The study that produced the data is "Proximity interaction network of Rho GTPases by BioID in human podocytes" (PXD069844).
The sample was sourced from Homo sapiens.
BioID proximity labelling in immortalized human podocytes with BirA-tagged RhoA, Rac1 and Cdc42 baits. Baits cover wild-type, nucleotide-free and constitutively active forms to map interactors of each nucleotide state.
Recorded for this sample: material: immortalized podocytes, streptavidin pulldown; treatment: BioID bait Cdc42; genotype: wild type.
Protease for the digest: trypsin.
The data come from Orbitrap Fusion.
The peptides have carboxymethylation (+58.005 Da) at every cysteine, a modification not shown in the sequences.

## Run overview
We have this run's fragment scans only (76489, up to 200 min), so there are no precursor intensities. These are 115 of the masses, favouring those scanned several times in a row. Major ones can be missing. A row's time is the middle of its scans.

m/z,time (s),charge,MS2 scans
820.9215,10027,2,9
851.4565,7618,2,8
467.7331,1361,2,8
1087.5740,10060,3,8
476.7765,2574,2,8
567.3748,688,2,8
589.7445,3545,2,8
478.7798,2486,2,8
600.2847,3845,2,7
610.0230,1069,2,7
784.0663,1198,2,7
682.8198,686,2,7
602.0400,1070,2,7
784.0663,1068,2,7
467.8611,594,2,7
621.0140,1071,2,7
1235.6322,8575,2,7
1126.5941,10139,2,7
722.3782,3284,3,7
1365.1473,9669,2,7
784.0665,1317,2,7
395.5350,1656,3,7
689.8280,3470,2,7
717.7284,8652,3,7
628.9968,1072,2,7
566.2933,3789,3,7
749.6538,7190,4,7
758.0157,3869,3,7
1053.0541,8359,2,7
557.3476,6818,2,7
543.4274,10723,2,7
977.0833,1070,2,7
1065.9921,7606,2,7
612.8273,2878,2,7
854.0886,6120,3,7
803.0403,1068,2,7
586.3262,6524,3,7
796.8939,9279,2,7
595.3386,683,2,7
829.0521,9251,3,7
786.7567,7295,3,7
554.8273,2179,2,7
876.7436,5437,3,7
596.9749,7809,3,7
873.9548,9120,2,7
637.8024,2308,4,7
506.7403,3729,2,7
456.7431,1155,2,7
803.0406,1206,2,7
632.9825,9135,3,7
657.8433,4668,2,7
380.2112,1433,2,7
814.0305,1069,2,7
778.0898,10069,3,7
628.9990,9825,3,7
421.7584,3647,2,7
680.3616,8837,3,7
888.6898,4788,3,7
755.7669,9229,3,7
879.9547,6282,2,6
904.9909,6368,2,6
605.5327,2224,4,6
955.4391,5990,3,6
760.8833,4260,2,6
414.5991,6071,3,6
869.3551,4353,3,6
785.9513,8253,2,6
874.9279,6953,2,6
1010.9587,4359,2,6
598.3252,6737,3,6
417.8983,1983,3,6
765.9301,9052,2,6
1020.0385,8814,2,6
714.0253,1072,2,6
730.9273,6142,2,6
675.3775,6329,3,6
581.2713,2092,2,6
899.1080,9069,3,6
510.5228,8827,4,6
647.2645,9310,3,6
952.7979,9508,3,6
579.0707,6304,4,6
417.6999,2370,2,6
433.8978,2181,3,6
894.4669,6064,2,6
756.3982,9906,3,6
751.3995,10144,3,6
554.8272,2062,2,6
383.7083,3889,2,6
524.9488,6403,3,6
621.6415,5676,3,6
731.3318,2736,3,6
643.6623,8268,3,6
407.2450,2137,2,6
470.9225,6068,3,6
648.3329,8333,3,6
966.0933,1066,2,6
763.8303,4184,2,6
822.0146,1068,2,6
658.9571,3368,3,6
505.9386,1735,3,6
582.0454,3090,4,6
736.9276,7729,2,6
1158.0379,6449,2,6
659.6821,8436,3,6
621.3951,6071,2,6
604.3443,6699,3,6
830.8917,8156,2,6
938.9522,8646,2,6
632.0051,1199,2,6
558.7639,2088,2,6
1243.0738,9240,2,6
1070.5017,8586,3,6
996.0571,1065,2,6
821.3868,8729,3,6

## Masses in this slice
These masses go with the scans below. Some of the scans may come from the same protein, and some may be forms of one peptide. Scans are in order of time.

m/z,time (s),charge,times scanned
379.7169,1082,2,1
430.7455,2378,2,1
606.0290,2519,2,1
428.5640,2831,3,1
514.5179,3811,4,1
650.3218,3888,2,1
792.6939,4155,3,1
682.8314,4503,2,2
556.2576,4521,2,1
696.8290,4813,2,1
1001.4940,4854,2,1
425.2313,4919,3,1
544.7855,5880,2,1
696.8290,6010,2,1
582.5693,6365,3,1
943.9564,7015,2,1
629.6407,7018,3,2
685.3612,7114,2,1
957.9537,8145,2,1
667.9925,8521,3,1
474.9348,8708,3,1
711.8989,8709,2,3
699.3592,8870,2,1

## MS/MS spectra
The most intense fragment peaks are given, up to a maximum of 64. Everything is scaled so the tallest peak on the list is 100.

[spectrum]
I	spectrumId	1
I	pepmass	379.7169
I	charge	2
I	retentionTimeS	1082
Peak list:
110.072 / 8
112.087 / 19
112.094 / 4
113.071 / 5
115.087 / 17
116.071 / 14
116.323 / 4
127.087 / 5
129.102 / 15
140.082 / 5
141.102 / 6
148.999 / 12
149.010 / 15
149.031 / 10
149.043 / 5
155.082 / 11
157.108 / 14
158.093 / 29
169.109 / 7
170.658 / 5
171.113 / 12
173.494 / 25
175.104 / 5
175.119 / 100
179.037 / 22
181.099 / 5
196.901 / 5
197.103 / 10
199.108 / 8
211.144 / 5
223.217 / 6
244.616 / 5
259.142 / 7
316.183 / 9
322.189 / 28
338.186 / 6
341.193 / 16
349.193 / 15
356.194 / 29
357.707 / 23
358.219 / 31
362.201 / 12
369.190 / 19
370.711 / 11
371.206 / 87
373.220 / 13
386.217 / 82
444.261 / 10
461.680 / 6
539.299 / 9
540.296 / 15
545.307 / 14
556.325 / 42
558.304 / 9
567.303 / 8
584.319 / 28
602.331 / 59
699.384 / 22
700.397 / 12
Explained peaks: 112.09 imm(R-NH3) | 157.11 y(1)-H2O | 158.09 y(1)-NH3 | 171.11 internal PT-CO | 175.12 y(1) | 181.10 internal PT-H2O | 197.10 b(2)-NH3 | 199.11 internal PT | 259.14 y(2)-NH3 | 356.19 y(3)-NH3 | 358.22 a(4) | 369.19 b(4)-NH3 | 370.71 precursor-H2O^2 | 371.21 precursor-NH3^2 | 373.22 y(3) | 386.22 b(4) | 444.26 y(4) | 545.31 y(5) | 556.33 a(6) | 584.32 b(6) | 602.33 y(6)
Best hit: RGTAPTR
Assignment confidence: 0.99
Could also be: -
From: Rab-like protein 6 (RABL6, Q3YEC7)

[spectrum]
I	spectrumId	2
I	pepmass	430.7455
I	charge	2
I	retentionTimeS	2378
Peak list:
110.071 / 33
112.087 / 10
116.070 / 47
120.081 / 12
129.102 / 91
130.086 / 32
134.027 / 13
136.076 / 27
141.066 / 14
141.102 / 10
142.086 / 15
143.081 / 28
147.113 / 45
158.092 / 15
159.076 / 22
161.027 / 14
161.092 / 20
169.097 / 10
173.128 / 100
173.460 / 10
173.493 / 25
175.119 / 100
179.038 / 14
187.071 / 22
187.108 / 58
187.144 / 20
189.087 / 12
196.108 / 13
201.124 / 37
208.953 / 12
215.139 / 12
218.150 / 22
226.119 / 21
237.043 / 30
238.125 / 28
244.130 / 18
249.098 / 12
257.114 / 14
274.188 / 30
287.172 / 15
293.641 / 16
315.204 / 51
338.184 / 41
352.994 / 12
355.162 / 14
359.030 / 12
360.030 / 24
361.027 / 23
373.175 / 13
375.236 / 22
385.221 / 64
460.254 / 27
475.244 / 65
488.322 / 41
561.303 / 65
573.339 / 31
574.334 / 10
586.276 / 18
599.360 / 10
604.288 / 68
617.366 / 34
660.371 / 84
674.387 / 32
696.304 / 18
Explained peaks: 112.09 imm(R-NH3) | 158.09 y(1)-NH3 | 175.12 y(1) | 226.12 b(2)-H2O | 244.13 b(2) | 274.19 y(2) | 355.16 b(3)-H2O | 373.18 b(3) | 375.24 y(3) | 488.32 y(4) | 599.36 y(5)-H2O | 617.37 y(5)
Best hit: (fo)-SKEITVR
Assignment confidence: 0.75
Could also be: S(fo)KEITVR (0.15)
From: Probable ATP-dependent RNA helicase DDX5 (DDX5, P17844)

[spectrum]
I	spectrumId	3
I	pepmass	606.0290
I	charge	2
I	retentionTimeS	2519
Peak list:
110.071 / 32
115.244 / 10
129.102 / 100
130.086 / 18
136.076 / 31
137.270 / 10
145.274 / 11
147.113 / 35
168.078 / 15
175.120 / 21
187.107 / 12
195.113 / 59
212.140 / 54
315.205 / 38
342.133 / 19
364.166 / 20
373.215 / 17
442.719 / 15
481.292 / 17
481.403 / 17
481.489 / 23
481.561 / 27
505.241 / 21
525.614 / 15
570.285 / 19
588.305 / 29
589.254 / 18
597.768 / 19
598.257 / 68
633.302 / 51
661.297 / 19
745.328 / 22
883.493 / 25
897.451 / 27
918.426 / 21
Explained peaks: none
Best hit: no confident match

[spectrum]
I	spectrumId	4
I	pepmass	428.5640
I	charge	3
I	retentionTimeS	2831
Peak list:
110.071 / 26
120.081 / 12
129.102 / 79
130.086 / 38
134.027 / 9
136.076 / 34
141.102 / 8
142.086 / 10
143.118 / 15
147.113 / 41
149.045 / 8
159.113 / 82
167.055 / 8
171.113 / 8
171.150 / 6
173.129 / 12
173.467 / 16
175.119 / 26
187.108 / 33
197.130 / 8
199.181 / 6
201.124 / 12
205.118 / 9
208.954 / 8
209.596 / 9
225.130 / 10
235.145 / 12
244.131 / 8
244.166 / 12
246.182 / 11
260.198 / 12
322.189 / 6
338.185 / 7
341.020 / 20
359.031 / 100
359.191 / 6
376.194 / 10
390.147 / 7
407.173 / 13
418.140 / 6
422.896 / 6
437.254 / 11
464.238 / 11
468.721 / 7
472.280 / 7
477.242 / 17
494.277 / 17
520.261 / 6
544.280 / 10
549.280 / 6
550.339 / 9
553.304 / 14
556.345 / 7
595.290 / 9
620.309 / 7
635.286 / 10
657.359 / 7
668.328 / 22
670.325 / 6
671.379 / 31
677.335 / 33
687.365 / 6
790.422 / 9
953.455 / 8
Explained peaks: 110.07 imm(H) | 129.10 y(1)-H2O | 130.09 y(1)-NH3 | 147.11 y(1) | 260.20 y(2) | 422.90 precursor-NH3^3 | 464.24 y(9)^2 | 468.72 b(9)-NH3^2 | 477.24 b(4)-NH3 | 494.28 b(4) | 549.28 y(5) | 620.31 y(6) | 677.34 y(7) | 790.42 y(8) | 953.46 b(9)
Best hit: KEVHLGACGALK
Assignment confidence: 0.99
Could also be: -
From: Catenin delta-1 (CTNND1, O60716)

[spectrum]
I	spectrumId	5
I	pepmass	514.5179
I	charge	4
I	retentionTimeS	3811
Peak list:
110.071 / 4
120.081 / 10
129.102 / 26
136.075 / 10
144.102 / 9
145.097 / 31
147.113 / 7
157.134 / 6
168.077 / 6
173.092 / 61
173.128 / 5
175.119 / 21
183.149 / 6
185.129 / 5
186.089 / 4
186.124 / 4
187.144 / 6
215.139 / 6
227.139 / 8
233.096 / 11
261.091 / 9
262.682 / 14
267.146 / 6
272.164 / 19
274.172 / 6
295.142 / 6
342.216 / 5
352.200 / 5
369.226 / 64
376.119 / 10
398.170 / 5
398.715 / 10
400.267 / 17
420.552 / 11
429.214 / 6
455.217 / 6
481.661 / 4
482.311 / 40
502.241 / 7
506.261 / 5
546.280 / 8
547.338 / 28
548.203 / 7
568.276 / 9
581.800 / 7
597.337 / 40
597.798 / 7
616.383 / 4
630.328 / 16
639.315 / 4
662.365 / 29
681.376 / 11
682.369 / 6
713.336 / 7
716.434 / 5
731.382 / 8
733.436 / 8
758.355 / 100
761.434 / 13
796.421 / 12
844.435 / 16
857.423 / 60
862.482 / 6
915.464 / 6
Explained peaks: 120.08 imm(F) | 175.12 y(1) | 186.12 a(2) | 274.17 y(4)^2 | 342.22 b(3) | 398.17 internal DPAN | 398.72 b(7)^2 | 400.27 y(3) | 420.55 y(11)^3 | 455.22 internal PIED | 546.28 y(9)^2 | 547.34 y(4) | 581.80 y(10)^2 | 630.33 y(11)^2 | 639.32 b(12)-NH3^2 | 662.37 y(5) | 761.43 y(6) | 796.42 b(7) | 857.42 y(15)^2 | 862.48 y(7)
Best hit: (fo)-GKKPIEDPANDTVDFPKR
Assignment confidence: 0.65
Could also be: GKK(fo)PIEDPANDTVDFPKR (0.10)
From: Catenin delta-1 (CTNND1, O60716), if the peptide is right

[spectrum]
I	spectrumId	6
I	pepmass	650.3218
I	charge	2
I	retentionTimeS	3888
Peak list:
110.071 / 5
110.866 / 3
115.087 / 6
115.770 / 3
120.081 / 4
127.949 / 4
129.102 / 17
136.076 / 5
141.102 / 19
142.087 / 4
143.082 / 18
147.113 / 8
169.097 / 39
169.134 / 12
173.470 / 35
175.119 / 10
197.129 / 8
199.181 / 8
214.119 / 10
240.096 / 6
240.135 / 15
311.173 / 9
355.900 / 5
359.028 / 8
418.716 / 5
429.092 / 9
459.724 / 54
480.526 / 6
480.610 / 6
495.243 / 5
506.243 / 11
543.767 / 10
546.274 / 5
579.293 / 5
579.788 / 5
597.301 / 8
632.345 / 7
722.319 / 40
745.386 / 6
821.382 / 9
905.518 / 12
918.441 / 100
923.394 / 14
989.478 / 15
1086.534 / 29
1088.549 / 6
Explained peaks: 115.09 a(2) | 141.10 internal AP-CO | 143.08 b(2) | 169.10 internal AP | 169.13 internal PV-CO | 175.12 y(1) | 197.13 internal PV | 214.12 b(3) | 240.14 internal AAP | 311.17 b(4) | 459.72 y(8)^2 | 495.24 y(9)^2 | 506.24 y(4) | 543.77 y(10)^2 | 579.29 y(11)^2 | 722.32 y(6) | 821.38 y(7) | 918.44 y(8) | 989.48 y(9) | 1086.53 y(10)
Best hit: AAAPAPVSEAVCR
Assignment confidence: 0.99
Could also be: -
From: Isoform 5 of Calpastatin (CAST, P20810-5) (or a close relative)

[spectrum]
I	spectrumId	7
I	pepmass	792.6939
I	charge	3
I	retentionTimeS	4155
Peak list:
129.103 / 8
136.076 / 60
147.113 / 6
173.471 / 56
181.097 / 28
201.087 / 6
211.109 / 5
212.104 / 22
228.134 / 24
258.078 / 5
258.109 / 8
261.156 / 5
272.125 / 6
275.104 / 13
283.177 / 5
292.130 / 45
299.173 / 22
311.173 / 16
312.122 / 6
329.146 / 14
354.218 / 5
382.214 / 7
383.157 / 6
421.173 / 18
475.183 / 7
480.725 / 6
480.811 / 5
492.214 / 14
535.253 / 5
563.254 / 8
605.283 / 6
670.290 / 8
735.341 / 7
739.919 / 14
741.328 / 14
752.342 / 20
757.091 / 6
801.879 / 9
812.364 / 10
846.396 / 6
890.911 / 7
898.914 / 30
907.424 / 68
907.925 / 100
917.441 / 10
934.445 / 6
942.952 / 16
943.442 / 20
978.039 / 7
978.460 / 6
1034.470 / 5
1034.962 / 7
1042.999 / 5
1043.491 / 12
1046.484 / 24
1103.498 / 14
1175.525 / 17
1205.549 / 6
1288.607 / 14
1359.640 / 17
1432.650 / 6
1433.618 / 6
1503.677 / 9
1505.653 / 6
Explained peaks: 129.10 y(1)-H2O | 136.08 imm(Y) | 147.11 y(1) | 201.09 internal EA | 212.10 internal PN | 258.11 internal QE | 272.13 internal EAA | 275.10 b(2)-NH3 | 292.13 b(2) | 311.17 internal PNV | 329.15 internal QEA | 382.21 internal APNV | 421.17 b(3) | 475.18 b(4)-NH3 | 492.21 b(4) | 535.25 a(5) | 563.25 b(5) | 670.29 y(6) | 741.33 y(7) | 752.34 y(15)^2 | 801.88 y(16)^2 | 812.36 y(8) | 898.91 y(18)-NH3^2 | 907.42 y(18)^2 | 907.93 y(18)^2 13C | 934.45 y(19)-NH3^2 | 942.95 y(19)^2 | 978.46 y(20)^2 | 1034.47 y(21)-NH3^2 | 1043.00 y(21)^2 | 1046.48 y(10) | 1103.50 y(11) | 1432.65 y(14) | 1503.68 y(15)
Best hit: YQEAAPNVANNTGPHAASCFGAK
Assignment confidence: 0.99
Could also be: -
From: Catenin delta-1 (CTNND1, O60716)

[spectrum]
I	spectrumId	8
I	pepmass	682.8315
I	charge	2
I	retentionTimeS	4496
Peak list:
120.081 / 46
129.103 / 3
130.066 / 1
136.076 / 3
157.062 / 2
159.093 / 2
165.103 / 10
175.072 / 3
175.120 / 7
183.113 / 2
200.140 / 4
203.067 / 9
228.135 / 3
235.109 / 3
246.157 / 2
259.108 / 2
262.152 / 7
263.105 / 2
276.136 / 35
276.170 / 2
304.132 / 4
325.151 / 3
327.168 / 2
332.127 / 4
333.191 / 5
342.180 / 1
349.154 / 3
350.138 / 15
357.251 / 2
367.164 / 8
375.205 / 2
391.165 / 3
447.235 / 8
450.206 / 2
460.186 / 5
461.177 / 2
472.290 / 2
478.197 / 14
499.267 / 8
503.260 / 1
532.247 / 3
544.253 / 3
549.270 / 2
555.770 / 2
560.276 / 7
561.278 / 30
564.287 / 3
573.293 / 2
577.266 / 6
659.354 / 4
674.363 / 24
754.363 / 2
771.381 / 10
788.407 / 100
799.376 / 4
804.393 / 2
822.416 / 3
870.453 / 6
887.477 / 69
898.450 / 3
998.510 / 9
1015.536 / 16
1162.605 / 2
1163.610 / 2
Explained peaks: 120.08 imm(F) | 175.07 a(2) | 175.12 y(1) | 200.14 internal QV-CO | 203.07 b(2) | 228.14 internal QV | 235.11 internal DF-CO | 262.15 y(2) | 263.11 internal DF | 276.14 internal FQ | 332.13 b(3)-H2O | 333.19 y(3) | 342.18 internal QVN | 350.14 b(3) | 375.21 internal FQV | 391.17 internal DFQ | 447.24 y(4) | 460.19 b(4)-H2O | 478.20 b(4) | 499.27 y(9)-H2O^2 | 544.25 y(5)-NH3 | 549.27 a(5) | 561.28 y(5) | 573.29 y(10)-NH3^2 | 577.27 b(5) | 674.36 y(6) | 771.38 y(7)-NH3 | 788.41 y(7) | 804.39 b(7) | 870.45 y(8)-NH3 | 887.48 y(8) | 998.51 y(9)-NH3 | 1015.54 y(9) | 1162.61 y(10) | 1163.61 y(10) 13C
Best hit: SDFQVNLNNASR
Assignment confidence: 0.99
Could also be: -
From: Catenin delta-1 (CTNND1, O60716)

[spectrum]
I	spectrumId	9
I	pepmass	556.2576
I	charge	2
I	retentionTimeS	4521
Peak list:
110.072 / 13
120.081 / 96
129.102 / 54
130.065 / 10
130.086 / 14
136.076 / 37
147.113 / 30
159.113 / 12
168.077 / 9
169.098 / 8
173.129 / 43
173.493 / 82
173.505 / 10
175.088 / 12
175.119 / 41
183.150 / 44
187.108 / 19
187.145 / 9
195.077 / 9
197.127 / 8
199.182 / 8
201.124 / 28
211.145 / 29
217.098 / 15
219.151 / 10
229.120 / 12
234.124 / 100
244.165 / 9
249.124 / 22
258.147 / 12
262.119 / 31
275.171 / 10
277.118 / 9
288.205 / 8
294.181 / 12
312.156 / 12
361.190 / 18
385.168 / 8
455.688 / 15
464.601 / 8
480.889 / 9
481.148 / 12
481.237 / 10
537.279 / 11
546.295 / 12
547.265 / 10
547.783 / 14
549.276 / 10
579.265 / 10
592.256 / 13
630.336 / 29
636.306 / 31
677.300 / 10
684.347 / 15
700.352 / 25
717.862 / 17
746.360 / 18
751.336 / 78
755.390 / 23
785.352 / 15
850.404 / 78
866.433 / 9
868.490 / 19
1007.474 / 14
Explained peaks: 120.08 imm(F) | 129.10 y(1)-H2O | 130.09 y(1)-NH3 | 147.11 y(1) | 234.12 a(2) | 258.15 y(2)-NH3 | 262.12 b(2) | 275.17 y(2) | 361.19 b(3) | 547.27 precursor-H2O^2 | 549.28 y(4) | 636.31 y(5) | 751.34 y(6) | 850.40 y(7)
Best hit: NFVDSCLQK
Assignment confidence: 0.99
Could also be: -
From: Serine/threonine-protein kinase TAO1 (TAOK1, Q7L7X3) (or a close relative)

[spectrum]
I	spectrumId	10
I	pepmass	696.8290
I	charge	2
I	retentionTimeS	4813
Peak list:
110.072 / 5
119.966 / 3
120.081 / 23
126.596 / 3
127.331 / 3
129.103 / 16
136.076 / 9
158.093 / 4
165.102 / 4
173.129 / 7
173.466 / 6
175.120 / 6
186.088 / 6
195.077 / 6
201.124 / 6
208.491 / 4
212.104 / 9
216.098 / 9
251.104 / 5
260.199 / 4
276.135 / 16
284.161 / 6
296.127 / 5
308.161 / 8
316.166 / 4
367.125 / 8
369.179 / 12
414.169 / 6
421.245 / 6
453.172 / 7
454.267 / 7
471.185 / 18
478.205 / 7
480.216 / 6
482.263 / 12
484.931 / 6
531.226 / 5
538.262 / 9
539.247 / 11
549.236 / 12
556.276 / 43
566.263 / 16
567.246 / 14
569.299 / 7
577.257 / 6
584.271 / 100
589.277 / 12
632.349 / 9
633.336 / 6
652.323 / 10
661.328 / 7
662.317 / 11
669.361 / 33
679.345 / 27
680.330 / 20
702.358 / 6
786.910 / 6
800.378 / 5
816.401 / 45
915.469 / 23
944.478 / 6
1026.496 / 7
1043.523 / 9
Compared with scan 8, the neutral mass is about 27.99 Da heavier. Recurring here: that scan's y(1). Shifted by that mass: scan 8's y(5) to 589.28, y(6) to 702.36, y(7) to 816.40, y(8) to 915.47, y(9) to 1043.52.
Explained peaks: 120.08 imm(F) | 158.09 y(1)-NH3 | 175.12 y(1) | 589.28 y(5) | 702.36 y(6) | 816.40 y(7) | 915.47 y(8) | 1026.50 y(9)-NH3 | 1043.52 y(9)
Best hit: SDFQVNLNNAS(fo)R
Assignment confidence: 0.80
Could also be: -
From: Catenin delta-1 (CTNND1, O60716), if the peptide is right

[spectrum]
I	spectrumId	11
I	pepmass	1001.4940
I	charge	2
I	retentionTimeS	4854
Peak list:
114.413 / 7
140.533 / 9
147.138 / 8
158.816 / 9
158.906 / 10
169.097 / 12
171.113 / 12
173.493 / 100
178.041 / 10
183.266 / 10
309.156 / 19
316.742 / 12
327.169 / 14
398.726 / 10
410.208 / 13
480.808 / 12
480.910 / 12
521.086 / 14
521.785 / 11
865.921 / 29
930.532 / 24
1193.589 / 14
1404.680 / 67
Explained peaks: 171.11 b(2) | 327.17 internal PASA | 865.92 y(17)^2 | 930.53 y(9) | 1404.68 y(13)
Best hit: AVTPASAPDCTPVNSATTLK
Assignment confidence: 0.60
Could also be: -
From: Actin filament-associated protein 1-like 2 (AFAP1L2, Q8N4X5), if the peptide is right

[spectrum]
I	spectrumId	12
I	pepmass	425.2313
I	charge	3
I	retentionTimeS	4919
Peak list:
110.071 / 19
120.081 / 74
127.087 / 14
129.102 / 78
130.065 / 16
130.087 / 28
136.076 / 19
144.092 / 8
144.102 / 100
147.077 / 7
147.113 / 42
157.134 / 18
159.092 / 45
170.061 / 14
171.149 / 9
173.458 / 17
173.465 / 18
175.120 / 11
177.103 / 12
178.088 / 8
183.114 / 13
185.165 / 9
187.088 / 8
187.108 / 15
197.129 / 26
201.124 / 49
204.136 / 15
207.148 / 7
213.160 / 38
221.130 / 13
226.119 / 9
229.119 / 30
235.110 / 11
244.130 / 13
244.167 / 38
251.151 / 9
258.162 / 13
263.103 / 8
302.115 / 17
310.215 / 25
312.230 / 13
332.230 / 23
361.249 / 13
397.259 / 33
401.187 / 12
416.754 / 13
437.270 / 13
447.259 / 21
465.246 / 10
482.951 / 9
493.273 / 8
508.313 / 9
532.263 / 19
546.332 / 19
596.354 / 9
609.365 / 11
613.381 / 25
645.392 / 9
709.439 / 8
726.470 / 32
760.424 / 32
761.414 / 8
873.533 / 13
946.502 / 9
Explained peaks: 129.10 y(1)-H2O | 130.09 y(1)-NH3 | 147.11 y(1) | 159.09 imm(W) | 187.11 y(2)-NH3 | 201.12 a(2) | 204.14 y(2) | 229.12 b(2) | 332.23 y(3) | 447.26 y(4) | 465.25 y(8)-NH3^2 | 546.33 y(5) | 645.39 y(6) | 760.42 y(7) | 946.50 y(8)
Best hit: VEVWDVVDKGK
Assignment confidence: 0.99
Could also be: -
From: Rab-like protein 6 (RABL6, Q3YEC7)

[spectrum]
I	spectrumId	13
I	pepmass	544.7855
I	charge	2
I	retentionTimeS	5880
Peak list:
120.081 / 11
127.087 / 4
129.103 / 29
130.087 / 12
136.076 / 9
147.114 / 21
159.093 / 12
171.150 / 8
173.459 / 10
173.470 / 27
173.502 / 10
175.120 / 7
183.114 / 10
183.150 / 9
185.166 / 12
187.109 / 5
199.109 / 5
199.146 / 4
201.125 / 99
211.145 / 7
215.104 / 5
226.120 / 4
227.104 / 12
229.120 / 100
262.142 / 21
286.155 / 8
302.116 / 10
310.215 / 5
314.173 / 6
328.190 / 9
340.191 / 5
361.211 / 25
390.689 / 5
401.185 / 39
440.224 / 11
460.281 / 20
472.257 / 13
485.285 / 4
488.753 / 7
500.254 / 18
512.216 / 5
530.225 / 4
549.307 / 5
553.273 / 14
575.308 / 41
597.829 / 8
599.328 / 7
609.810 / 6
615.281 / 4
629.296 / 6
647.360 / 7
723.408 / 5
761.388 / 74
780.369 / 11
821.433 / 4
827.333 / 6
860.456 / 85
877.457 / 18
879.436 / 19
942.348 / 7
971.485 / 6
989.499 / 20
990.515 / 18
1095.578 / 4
Relative to scan 12, this peptide measures about 185.12 Da lighter. Recurring here: scan 12's b(2) and y(1). Moved by the same mass: scan 12's y(4) to 262.14 (y(2) here), y(5) to 361.21 (y(3) here), y(6) to 460.28 (y(4) here), y(7) to 575.31 (y(5) here), y(8) to 761.39 (y(6) here).
Explained peaks: 129.10 y(1)-H2O | 130.09 y(1)-NH3 | 147.11 y(1) | 159.09 imm(W) | 171.15 internal VV-CO | 187.11 internal DV-CO | 199.15 internal VV | 201.13 a(2) | 215.10 internal DV | 229.12 b(2) | 262.14 y(2) | 286.16 internal VW | 302.12 internal WD | 314.17 internal DVV | 328.19 b(3) | 361.21 y(3) | 401.19 internal VWD | 460.28 y(4) | 500.25 internal VWDV | 530.23 internal EVWD | 575.31 y(5) | 629.30 b(5) | 761.39 y(6) | 860.46 y(7) | 971.49 y(8)-H2O | 989.50 y(8)
Best hit: VEVWDVVDK
Assignment confidence: 0.99
Could also be: -
From: Rab-like protein 6 (RABL6, Q3YEC7)

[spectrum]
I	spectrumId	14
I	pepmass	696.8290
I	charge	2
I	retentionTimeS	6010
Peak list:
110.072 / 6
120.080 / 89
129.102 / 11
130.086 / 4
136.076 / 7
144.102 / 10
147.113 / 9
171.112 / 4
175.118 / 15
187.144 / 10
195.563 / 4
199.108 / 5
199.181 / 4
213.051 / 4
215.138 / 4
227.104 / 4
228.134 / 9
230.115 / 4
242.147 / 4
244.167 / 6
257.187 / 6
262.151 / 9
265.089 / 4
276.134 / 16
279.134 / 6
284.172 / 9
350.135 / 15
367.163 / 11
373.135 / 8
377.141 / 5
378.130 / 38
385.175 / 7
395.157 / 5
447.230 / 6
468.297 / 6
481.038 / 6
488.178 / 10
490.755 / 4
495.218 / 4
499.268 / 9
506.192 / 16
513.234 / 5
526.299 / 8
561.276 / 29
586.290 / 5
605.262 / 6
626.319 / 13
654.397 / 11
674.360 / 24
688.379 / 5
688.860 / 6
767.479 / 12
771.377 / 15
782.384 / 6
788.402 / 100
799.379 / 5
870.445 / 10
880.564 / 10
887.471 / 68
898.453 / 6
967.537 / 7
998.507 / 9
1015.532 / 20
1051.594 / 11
Compared with scan 8, this peptide measures about 27.99 Da heavier. The peaks in common include scan 8's y(1), y(2), y(4), y(5), y(6), y(7), y(8) and y(9). Shifted by that mass: scan 8's b(3) to 378.13, b(4) to 506.19, b(5) to 605.26.
Explained peaks: 120.08 imm(F) | 175.12 y(1) | 213.05 b(2)-H2O | 228.13 internal QV | 262.15 y(2) | 276.13 internal FQ | 350.14 a(3) | 378.13 b(3) | 447.23 y(4) | 488.18 b(4)-H2O | 499.27 y(9)-H2O^2 | 506.19 b(4) | 561.28 y(5) | 605.26 b(5) | 674.36 y(6) | 771.38 y(7)-NH3 | 788.40 y(7) | 870.45 y(8)-NH3 | 887.47 y(8) | 998.51 y(9)-NH3 | 1015.53 y(9)
Best hit: (fo)-SDFQVNLNNASR
Assignment confidence: 0.85
Could also be: -
From: Catenin delta-1 (CTNND1, O60716)

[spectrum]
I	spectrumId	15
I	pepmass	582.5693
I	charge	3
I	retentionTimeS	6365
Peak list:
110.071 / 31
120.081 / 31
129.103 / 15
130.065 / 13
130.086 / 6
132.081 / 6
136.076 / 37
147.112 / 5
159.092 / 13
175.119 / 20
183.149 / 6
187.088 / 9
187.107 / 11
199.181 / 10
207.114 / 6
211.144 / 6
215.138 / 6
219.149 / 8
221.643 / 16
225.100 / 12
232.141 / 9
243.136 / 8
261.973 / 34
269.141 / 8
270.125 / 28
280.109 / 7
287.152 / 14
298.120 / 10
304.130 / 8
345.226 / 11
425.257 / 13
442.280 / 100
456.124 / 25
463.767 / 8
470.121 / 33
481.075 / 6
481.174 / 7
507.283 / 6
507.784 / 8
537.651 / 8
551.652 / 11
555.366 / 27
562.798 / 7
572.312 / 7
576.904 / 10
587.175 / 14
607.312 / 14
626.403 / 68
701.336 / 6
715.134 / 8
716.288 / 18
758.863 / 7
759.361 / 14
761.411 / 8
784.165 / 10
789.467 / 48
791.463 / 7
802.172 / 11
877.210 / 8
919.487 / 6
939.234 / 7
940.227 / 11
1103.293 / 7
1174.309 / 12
Explained peaks: none
Best hit: unidentified

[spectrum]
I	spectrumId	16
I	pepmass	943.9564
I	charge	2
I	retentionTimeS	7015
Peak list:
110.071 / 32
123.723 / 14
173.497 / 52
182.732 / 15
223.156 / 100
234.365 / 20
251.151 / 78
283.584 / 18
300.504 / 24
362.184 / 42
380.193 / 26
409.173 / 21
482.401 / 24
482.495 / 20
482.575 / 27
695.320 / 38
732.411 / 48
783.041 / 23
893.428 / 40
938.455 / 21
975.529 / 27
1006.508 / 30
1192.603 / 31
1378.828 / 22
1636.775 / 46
Explained peaks: 110.07 imm(H) | 223.16 a(2) | 251.15 b(2) | 362.18 b(3)-H2O | 380.19 b(3) | 695.32 b(5) | 893.43 y(8) | 1006.51 y(9) | 1192.60 y(11) | 1636.78 y(14)
Best hit: HIEWESVLTNTAGCLR
Assignment confidence: 0.90
Could also be: -
From: Catenin delta-1 (CTNND1, O60716)

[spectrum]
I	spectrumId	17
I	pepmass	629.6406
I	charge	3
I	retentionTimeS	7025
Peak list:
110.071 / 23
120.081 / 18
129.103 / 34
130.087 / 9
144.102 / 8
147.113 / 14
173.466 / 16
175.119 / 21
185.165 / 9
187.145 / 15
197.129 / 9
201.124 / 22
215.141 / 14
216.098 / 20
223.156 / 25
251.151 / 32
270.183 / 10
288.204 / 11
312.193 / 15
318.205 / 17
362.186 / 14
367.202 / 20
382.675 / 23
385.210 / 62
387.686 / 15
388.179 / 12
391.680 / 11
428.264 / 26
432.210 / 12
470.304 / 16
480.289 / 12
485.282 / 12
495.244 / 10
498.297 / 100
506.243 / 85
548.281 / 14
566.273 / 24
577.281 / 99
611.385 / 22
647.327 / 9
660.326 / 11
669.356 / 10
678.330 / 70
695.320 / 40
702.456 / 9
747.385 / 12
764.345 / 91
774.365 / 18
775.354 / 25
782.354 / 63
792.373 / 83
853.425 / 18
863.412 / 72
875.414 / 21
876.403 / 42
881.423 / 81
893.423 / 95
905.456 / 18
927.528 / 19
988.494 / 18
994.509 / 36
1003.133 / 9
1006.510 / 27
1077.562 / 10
The same neutral mass as scan 16, at another charge and at about the same time. The peaks in common include scan 16's b(2), b(5), y(8) and y(9).
Explained peaks: 110.07 imm(H) | 175.12 y(1) | 187.15 internal LT-CO | 197.13 internal LT-H2O | 215.14 internal LT | 216.10 internal TN | 223.16 a(2) | 251.15 b(2) | 288.20 y(2) | 362.19 b(3)-H2O | 382.68 b(6)-H2O^2 | 387.69 y(7)-H2O^2 | 388.18 y(7)-NH3^2 | 391.68 b(6)^2 | 432.21 b(7)-H2O^2 | 495.24 y(9)-NH3^2 | 506.24 y(4) | 548.28 b(9)^2 | 566.27 b(4) | 577.28 y(5) | 660.33 y(6)-H2O | 678.33 y(6) | 695.32 b(5) | 764.35 b(6)-H2O | 774.37 y(7)-H2O | 775.35 y(7)-NH3 | 782.35 b(6) | 792.37 y(7) | 853.43 a(7) | 863.41 b(7)-H2O | 875.41 y(8)-H2O | 876.40 y(8)-NH3 | 881.42 b(7) | 893.42 y(8) | 988.49 y(9)-H2O | 994.51 b(8) | 1006.51 y(9)
Best hit: HIEWESVLTNTAGCLR
Assignment confidence: 0.99
Could also be: -
From: Catenin delta-1 (CTNND1, O60716)

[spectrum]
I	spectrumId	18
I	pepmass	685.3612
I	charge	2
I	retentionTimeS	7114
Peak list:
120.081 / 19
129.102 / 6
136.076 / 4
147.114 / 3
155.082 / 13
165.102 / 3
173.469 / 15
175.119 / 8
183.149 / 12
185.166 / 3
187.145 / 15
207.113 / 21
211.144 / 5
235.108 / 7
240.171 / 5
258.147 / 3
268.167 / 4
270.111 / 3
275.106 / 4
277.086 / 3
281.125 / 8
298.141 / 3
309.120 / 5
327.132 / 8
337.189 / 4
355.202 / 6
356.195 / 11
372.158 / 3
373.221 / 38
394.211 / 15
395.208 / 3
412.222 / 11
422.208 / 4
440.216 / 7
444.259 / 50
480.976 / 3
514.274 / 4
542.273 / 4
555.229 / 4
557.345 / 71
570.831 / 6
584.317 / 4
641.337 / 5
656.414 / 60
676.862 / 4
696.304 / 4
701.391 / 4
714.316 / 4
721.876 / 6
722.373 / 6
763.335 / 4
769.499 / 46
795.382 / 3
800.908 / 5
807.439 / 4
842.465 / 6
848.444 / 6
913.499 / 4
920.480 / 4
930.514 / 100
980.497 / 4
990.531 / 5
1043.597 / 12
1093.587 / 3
Explained peaks: 155.08 internal GP | 175.12 y(1) | 183.15 internal PI-CO | 211.14 internal PI | 268.17 internal GPI | 270.11 internal DGP | 275.11 internal IC | 309.12 b(4)-H2O | 327.13 b(4) | 356.20 y(3)-NH3 | 372.16 internal PIC | 373.22 y(3) | 412.22 a(5) | 422.21 b(5)-H2O | 440.22 b(5) | 444.26 y(4) | 557.35 y(5) | 570.83 y(10)^2 | 584.32 internal PICLV | 656.41 y(6) | 696.30 b(7)-H2O | 714.32 b(7) | 769.50 y(7) | 795.38 b(8)-H2O | 930.51 y(8) | 1043.60 y(9)
Best hit: GDGPICLVLAPTR
Assignment confidence: 0.99
Could also be: -
From: Probable ATP-dependent RNA helicase DDX5 (DDX5, P17844) (or a close relative)

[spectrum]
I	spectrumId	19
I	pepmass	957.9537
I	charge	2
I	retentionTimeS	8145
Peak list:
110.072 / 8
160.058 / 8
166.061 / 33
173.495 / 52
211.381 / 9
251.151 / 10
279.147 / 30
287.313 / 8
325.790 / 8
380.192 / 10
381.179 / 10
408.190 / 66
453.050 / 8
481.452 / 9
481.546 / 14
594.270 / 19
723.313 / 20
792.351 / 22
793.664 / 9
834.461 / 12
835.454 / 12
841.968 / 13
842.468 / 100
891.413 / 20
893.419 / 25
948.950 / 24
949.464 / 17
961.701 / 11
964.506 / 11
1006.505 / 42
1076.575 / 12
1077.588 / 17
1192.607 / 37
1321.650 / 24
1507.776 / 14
Explained peaks: 110.07 imm(H) | 166.06 b(1) | 251.15 a(2) | 279.15 b(2) | 380.19 a(3) | 408.19 b(3) | 594.27 b(4) | 723.31 b(5) | 891.41 b(7)-H2O | 893.42 y(8) | 948.95 precursor-H2O^2 | 1006.51 y(9) | 1192.61 y(11) | 1321.65 y(12)
Best hit: (fo)-HIEWESVLTNTAGCLR
Assignment confidence: 0.40
Could also be: -
From: Catenin delta-1 (CTNND1, O60716), if the peptide is right

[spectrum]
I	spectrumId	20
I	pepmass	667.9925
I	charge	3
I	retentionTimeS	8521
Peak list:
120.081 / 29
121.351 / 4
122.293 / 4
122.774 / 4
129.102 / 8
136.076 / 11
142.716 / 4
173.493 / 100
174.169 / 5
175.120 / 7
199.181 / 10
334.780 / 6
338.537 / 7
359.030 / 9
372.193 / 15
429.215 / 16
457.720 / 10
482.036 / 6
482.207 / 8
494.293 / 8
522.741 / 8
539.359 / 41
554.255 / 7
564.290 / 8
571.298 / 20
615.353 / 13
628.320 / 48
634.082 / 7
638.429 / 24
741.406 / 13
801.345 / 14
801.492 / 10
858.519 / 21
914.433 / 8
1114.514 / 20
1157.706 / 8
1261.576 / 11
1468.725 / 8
Explained peaks: 120.08 imm(F) | 175.12 y(1) | 457.72 b(8)^2 | 571.30 y(7) | 628.32 y(8) | 741.41 y(9) | 801.35 b(7) | 914.43 b(8) | 1114.51 b(10) | 1261.58 b(11)
Best hit: (fo)-ERTAADELEAFLGGGAPGGR
Assignment confidence: 0.20
Could also be: ERT(fo)AADELEAFLGGGAPGGR (0.05)
From: Rab-like protein 6 (RABL6, Q3YEC7), if the peptide is right

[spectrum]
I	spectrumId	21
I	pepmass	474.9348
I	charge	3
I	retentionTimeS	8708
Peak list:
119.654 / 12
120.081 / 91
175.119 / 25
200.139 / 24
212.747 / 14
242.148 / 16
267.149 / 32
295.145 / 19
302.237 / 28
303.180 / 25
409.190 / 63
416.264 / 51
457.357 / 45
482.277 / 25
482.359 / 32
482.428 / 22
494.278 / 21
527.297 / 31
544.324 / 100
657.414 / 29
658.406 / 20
Explained peaks: 120.08 imm(F) | 175.12 y(1) | 267.15 a(2) | 295.15 b(2) | 303.18 y(2) | 409.19 b(3) | 416.26 y(3) | 527.30 y(4)-NH3 | 544.32 y(4) | 657.41 y(5)
Best hit: FFNIPFLQLQR
Assignment confidence: 0.99
Could also be: -
From: Rab-like protein 6 (RABL6, Q3YEC7)

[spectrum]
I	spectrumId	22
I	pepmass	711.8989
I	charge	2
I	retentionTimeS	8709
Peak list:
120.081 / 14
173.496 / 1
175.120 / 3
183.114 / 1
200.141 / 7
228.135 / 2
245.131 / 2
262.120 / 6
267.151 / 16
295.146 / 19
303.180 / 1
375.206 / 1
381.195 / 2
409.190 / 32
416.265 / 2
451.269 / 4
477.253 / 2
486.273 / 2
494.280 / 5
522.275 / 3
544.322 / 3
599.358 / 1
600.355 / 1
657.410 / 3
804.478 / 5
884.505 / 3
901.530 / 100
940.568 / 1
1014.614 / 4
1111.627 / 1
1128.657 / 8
The same neutral mass as scan 21, in a different charge state and at about the same time. Recurring here: scan 21's b(2), b(3), y(1), y(2), y(3), y(4) and y(5).
Explained peaks: 120.08 imm(F) | 175.12 y(1) | 200.14 internal NI-CO | 228.14 internal NI | 245.13 internal PF | 262.12 internal FN | 267.15 a(2) | 295.15 b(2) | 303.18 y(2) | 375.21 internal FNI | 381.20 a(3) | 409.19 b(3) | 416.27 y(3) | 451.27 y(7)^2 | 486.27 internal PFLQ | 494.28 a(4) | 522.28 b(4) | 544.32 y(4) | 599.36 internal PFLQL | 657.41 y(5) | 804.48 y(6) | 884.51 y(7)-NH3 | 901.53 y(7) | 1014.61 y(8) | 1111.63 y(9)-NH3 | 1128.66 y(9)
Best hit: FFNIPFLQLQR
Assignment confidence: 0.99
Could also be: -
From: Rab-like protein 6 (RABL6, Q3YEC7)

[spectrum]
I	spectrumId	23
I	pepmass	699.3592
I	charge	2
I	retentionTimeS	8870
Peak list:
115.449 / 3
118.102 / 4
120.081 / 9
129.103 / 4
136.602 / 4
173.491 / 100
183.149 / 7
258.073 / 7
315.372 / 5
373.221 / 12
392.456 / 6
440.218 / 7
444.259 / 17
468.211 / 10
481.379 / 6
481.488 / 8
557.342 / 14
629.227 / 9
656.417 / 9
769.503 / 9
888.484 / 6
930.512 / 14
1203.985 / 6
Against scan 18, the neutral mass is about 28.00 Da heavier. Shared peaks include that scan's y(3), y(4), y(5), y(6), y(7) and y(8). Moved by the same mass: that scan's b(5) to 468.21.
Explained peaks: 258.07 b(3) | 373.22 y(3) | 440.22 a(5) | 444.26 y(4) | 468.21 b(5) | 557.34 y(5) | 629.23 b(6) | 656.42 y(6) | 769.50 y(7) | 930.51 y(8)
Best hit: (fo)-GDGPICLVLAPTR
Assignment confidence: 0.85
Could also be: -
From: Probable ATP-dependent RNA helicase DDX5 (DDX5, P17844) (or a close relative)

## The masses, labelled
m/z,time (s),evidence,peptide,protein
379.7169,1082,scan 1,RGTAPTR,RABL6
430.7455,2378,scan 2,(fo)-SKEITVR (site uncertain),DDX5
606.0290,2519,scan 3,unlabelled,-
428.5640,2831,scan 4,KEVHLGACGALK,CTNND1
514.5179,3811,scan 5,(fo)-GKKPIEDPANDTVDFPKR (uncertain),"CTNND1, if the peptide is right"
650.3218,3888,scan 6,AAAPAPVSEAVCR,CAST (or a close relative)
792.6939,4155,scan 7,YQEAAPNVANNTGPHAASCFGAK,CTNND1
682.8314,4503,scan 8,SDFQVNLNNASR,CTNND1
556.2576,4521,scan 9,NFVDSCLQK,TAOK1 (or a close relative)
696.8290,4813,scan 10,SDFQVNLNNAS(fo)R (uncertain),"CTNND1, if the peptide is right"
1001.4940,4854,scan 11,AVTPASAPDCTPVNSATTLK (uncertain),"AFAP1L2, if the peptide is right"
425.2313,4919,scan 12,VEVWDVVDKGK,RABL6
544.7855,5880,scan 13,VEVWDVVDK,RABL6
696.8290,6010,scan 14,(fo)-SDFQVNLNNASR,CTNND1
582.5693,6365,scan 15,unlabelled,-
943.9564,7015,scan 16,HIEWESVLTNTAGCLR,CTNND1
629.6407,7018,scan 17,HIEWESVLTNTAGCLR,CTNND1
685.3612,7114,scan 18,GDGPICLVLAPTR,DDX5 (or a close relative)
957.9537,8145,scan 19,(fo)-HIEWESVLTNTAGCLR (only a guess),"CTNND1, if the peptide is right"
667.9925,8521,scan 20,(fo)-ERTAADELEAFLGGGAPGGR (only a guess),"RABL6, if the peptide is right"
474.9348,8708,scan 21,FFNIPFLQLQR,RABL6
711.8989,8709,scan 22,FFNIPFLQLQR,RABL6
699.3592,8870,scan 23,(fo)-GDGPICLVLAPTR,DDX5 (or a close relative)

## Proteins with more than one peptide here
- Scans 1, 12, 13, 21 and 22: 4 peptides of Rab-like protein 6 (RABL6, Q3YEC7). These scans cover residues 96-106, 226-236 and 508-514 of its 729 residues. Scan 20 may belong here too.
- Scans 2, 18 and 23: 2 peptides of Probable ATP-dependent RNA helicase DDX5 (DDX5, P17844). These scans cover residues 79-85 and 165-177 of its 614 residues. 1 of the peptides could also come from a close relative.
- Scans 4, 7, 8, 14, 16 and 17: 4 peptides of Catenin delta-1 (CTNND1, O60716). These scans cover residues 422-433, 520-535, 600-622 and 847-858 of its 968 residues. Scans 5, 10 and 19 may belong here too.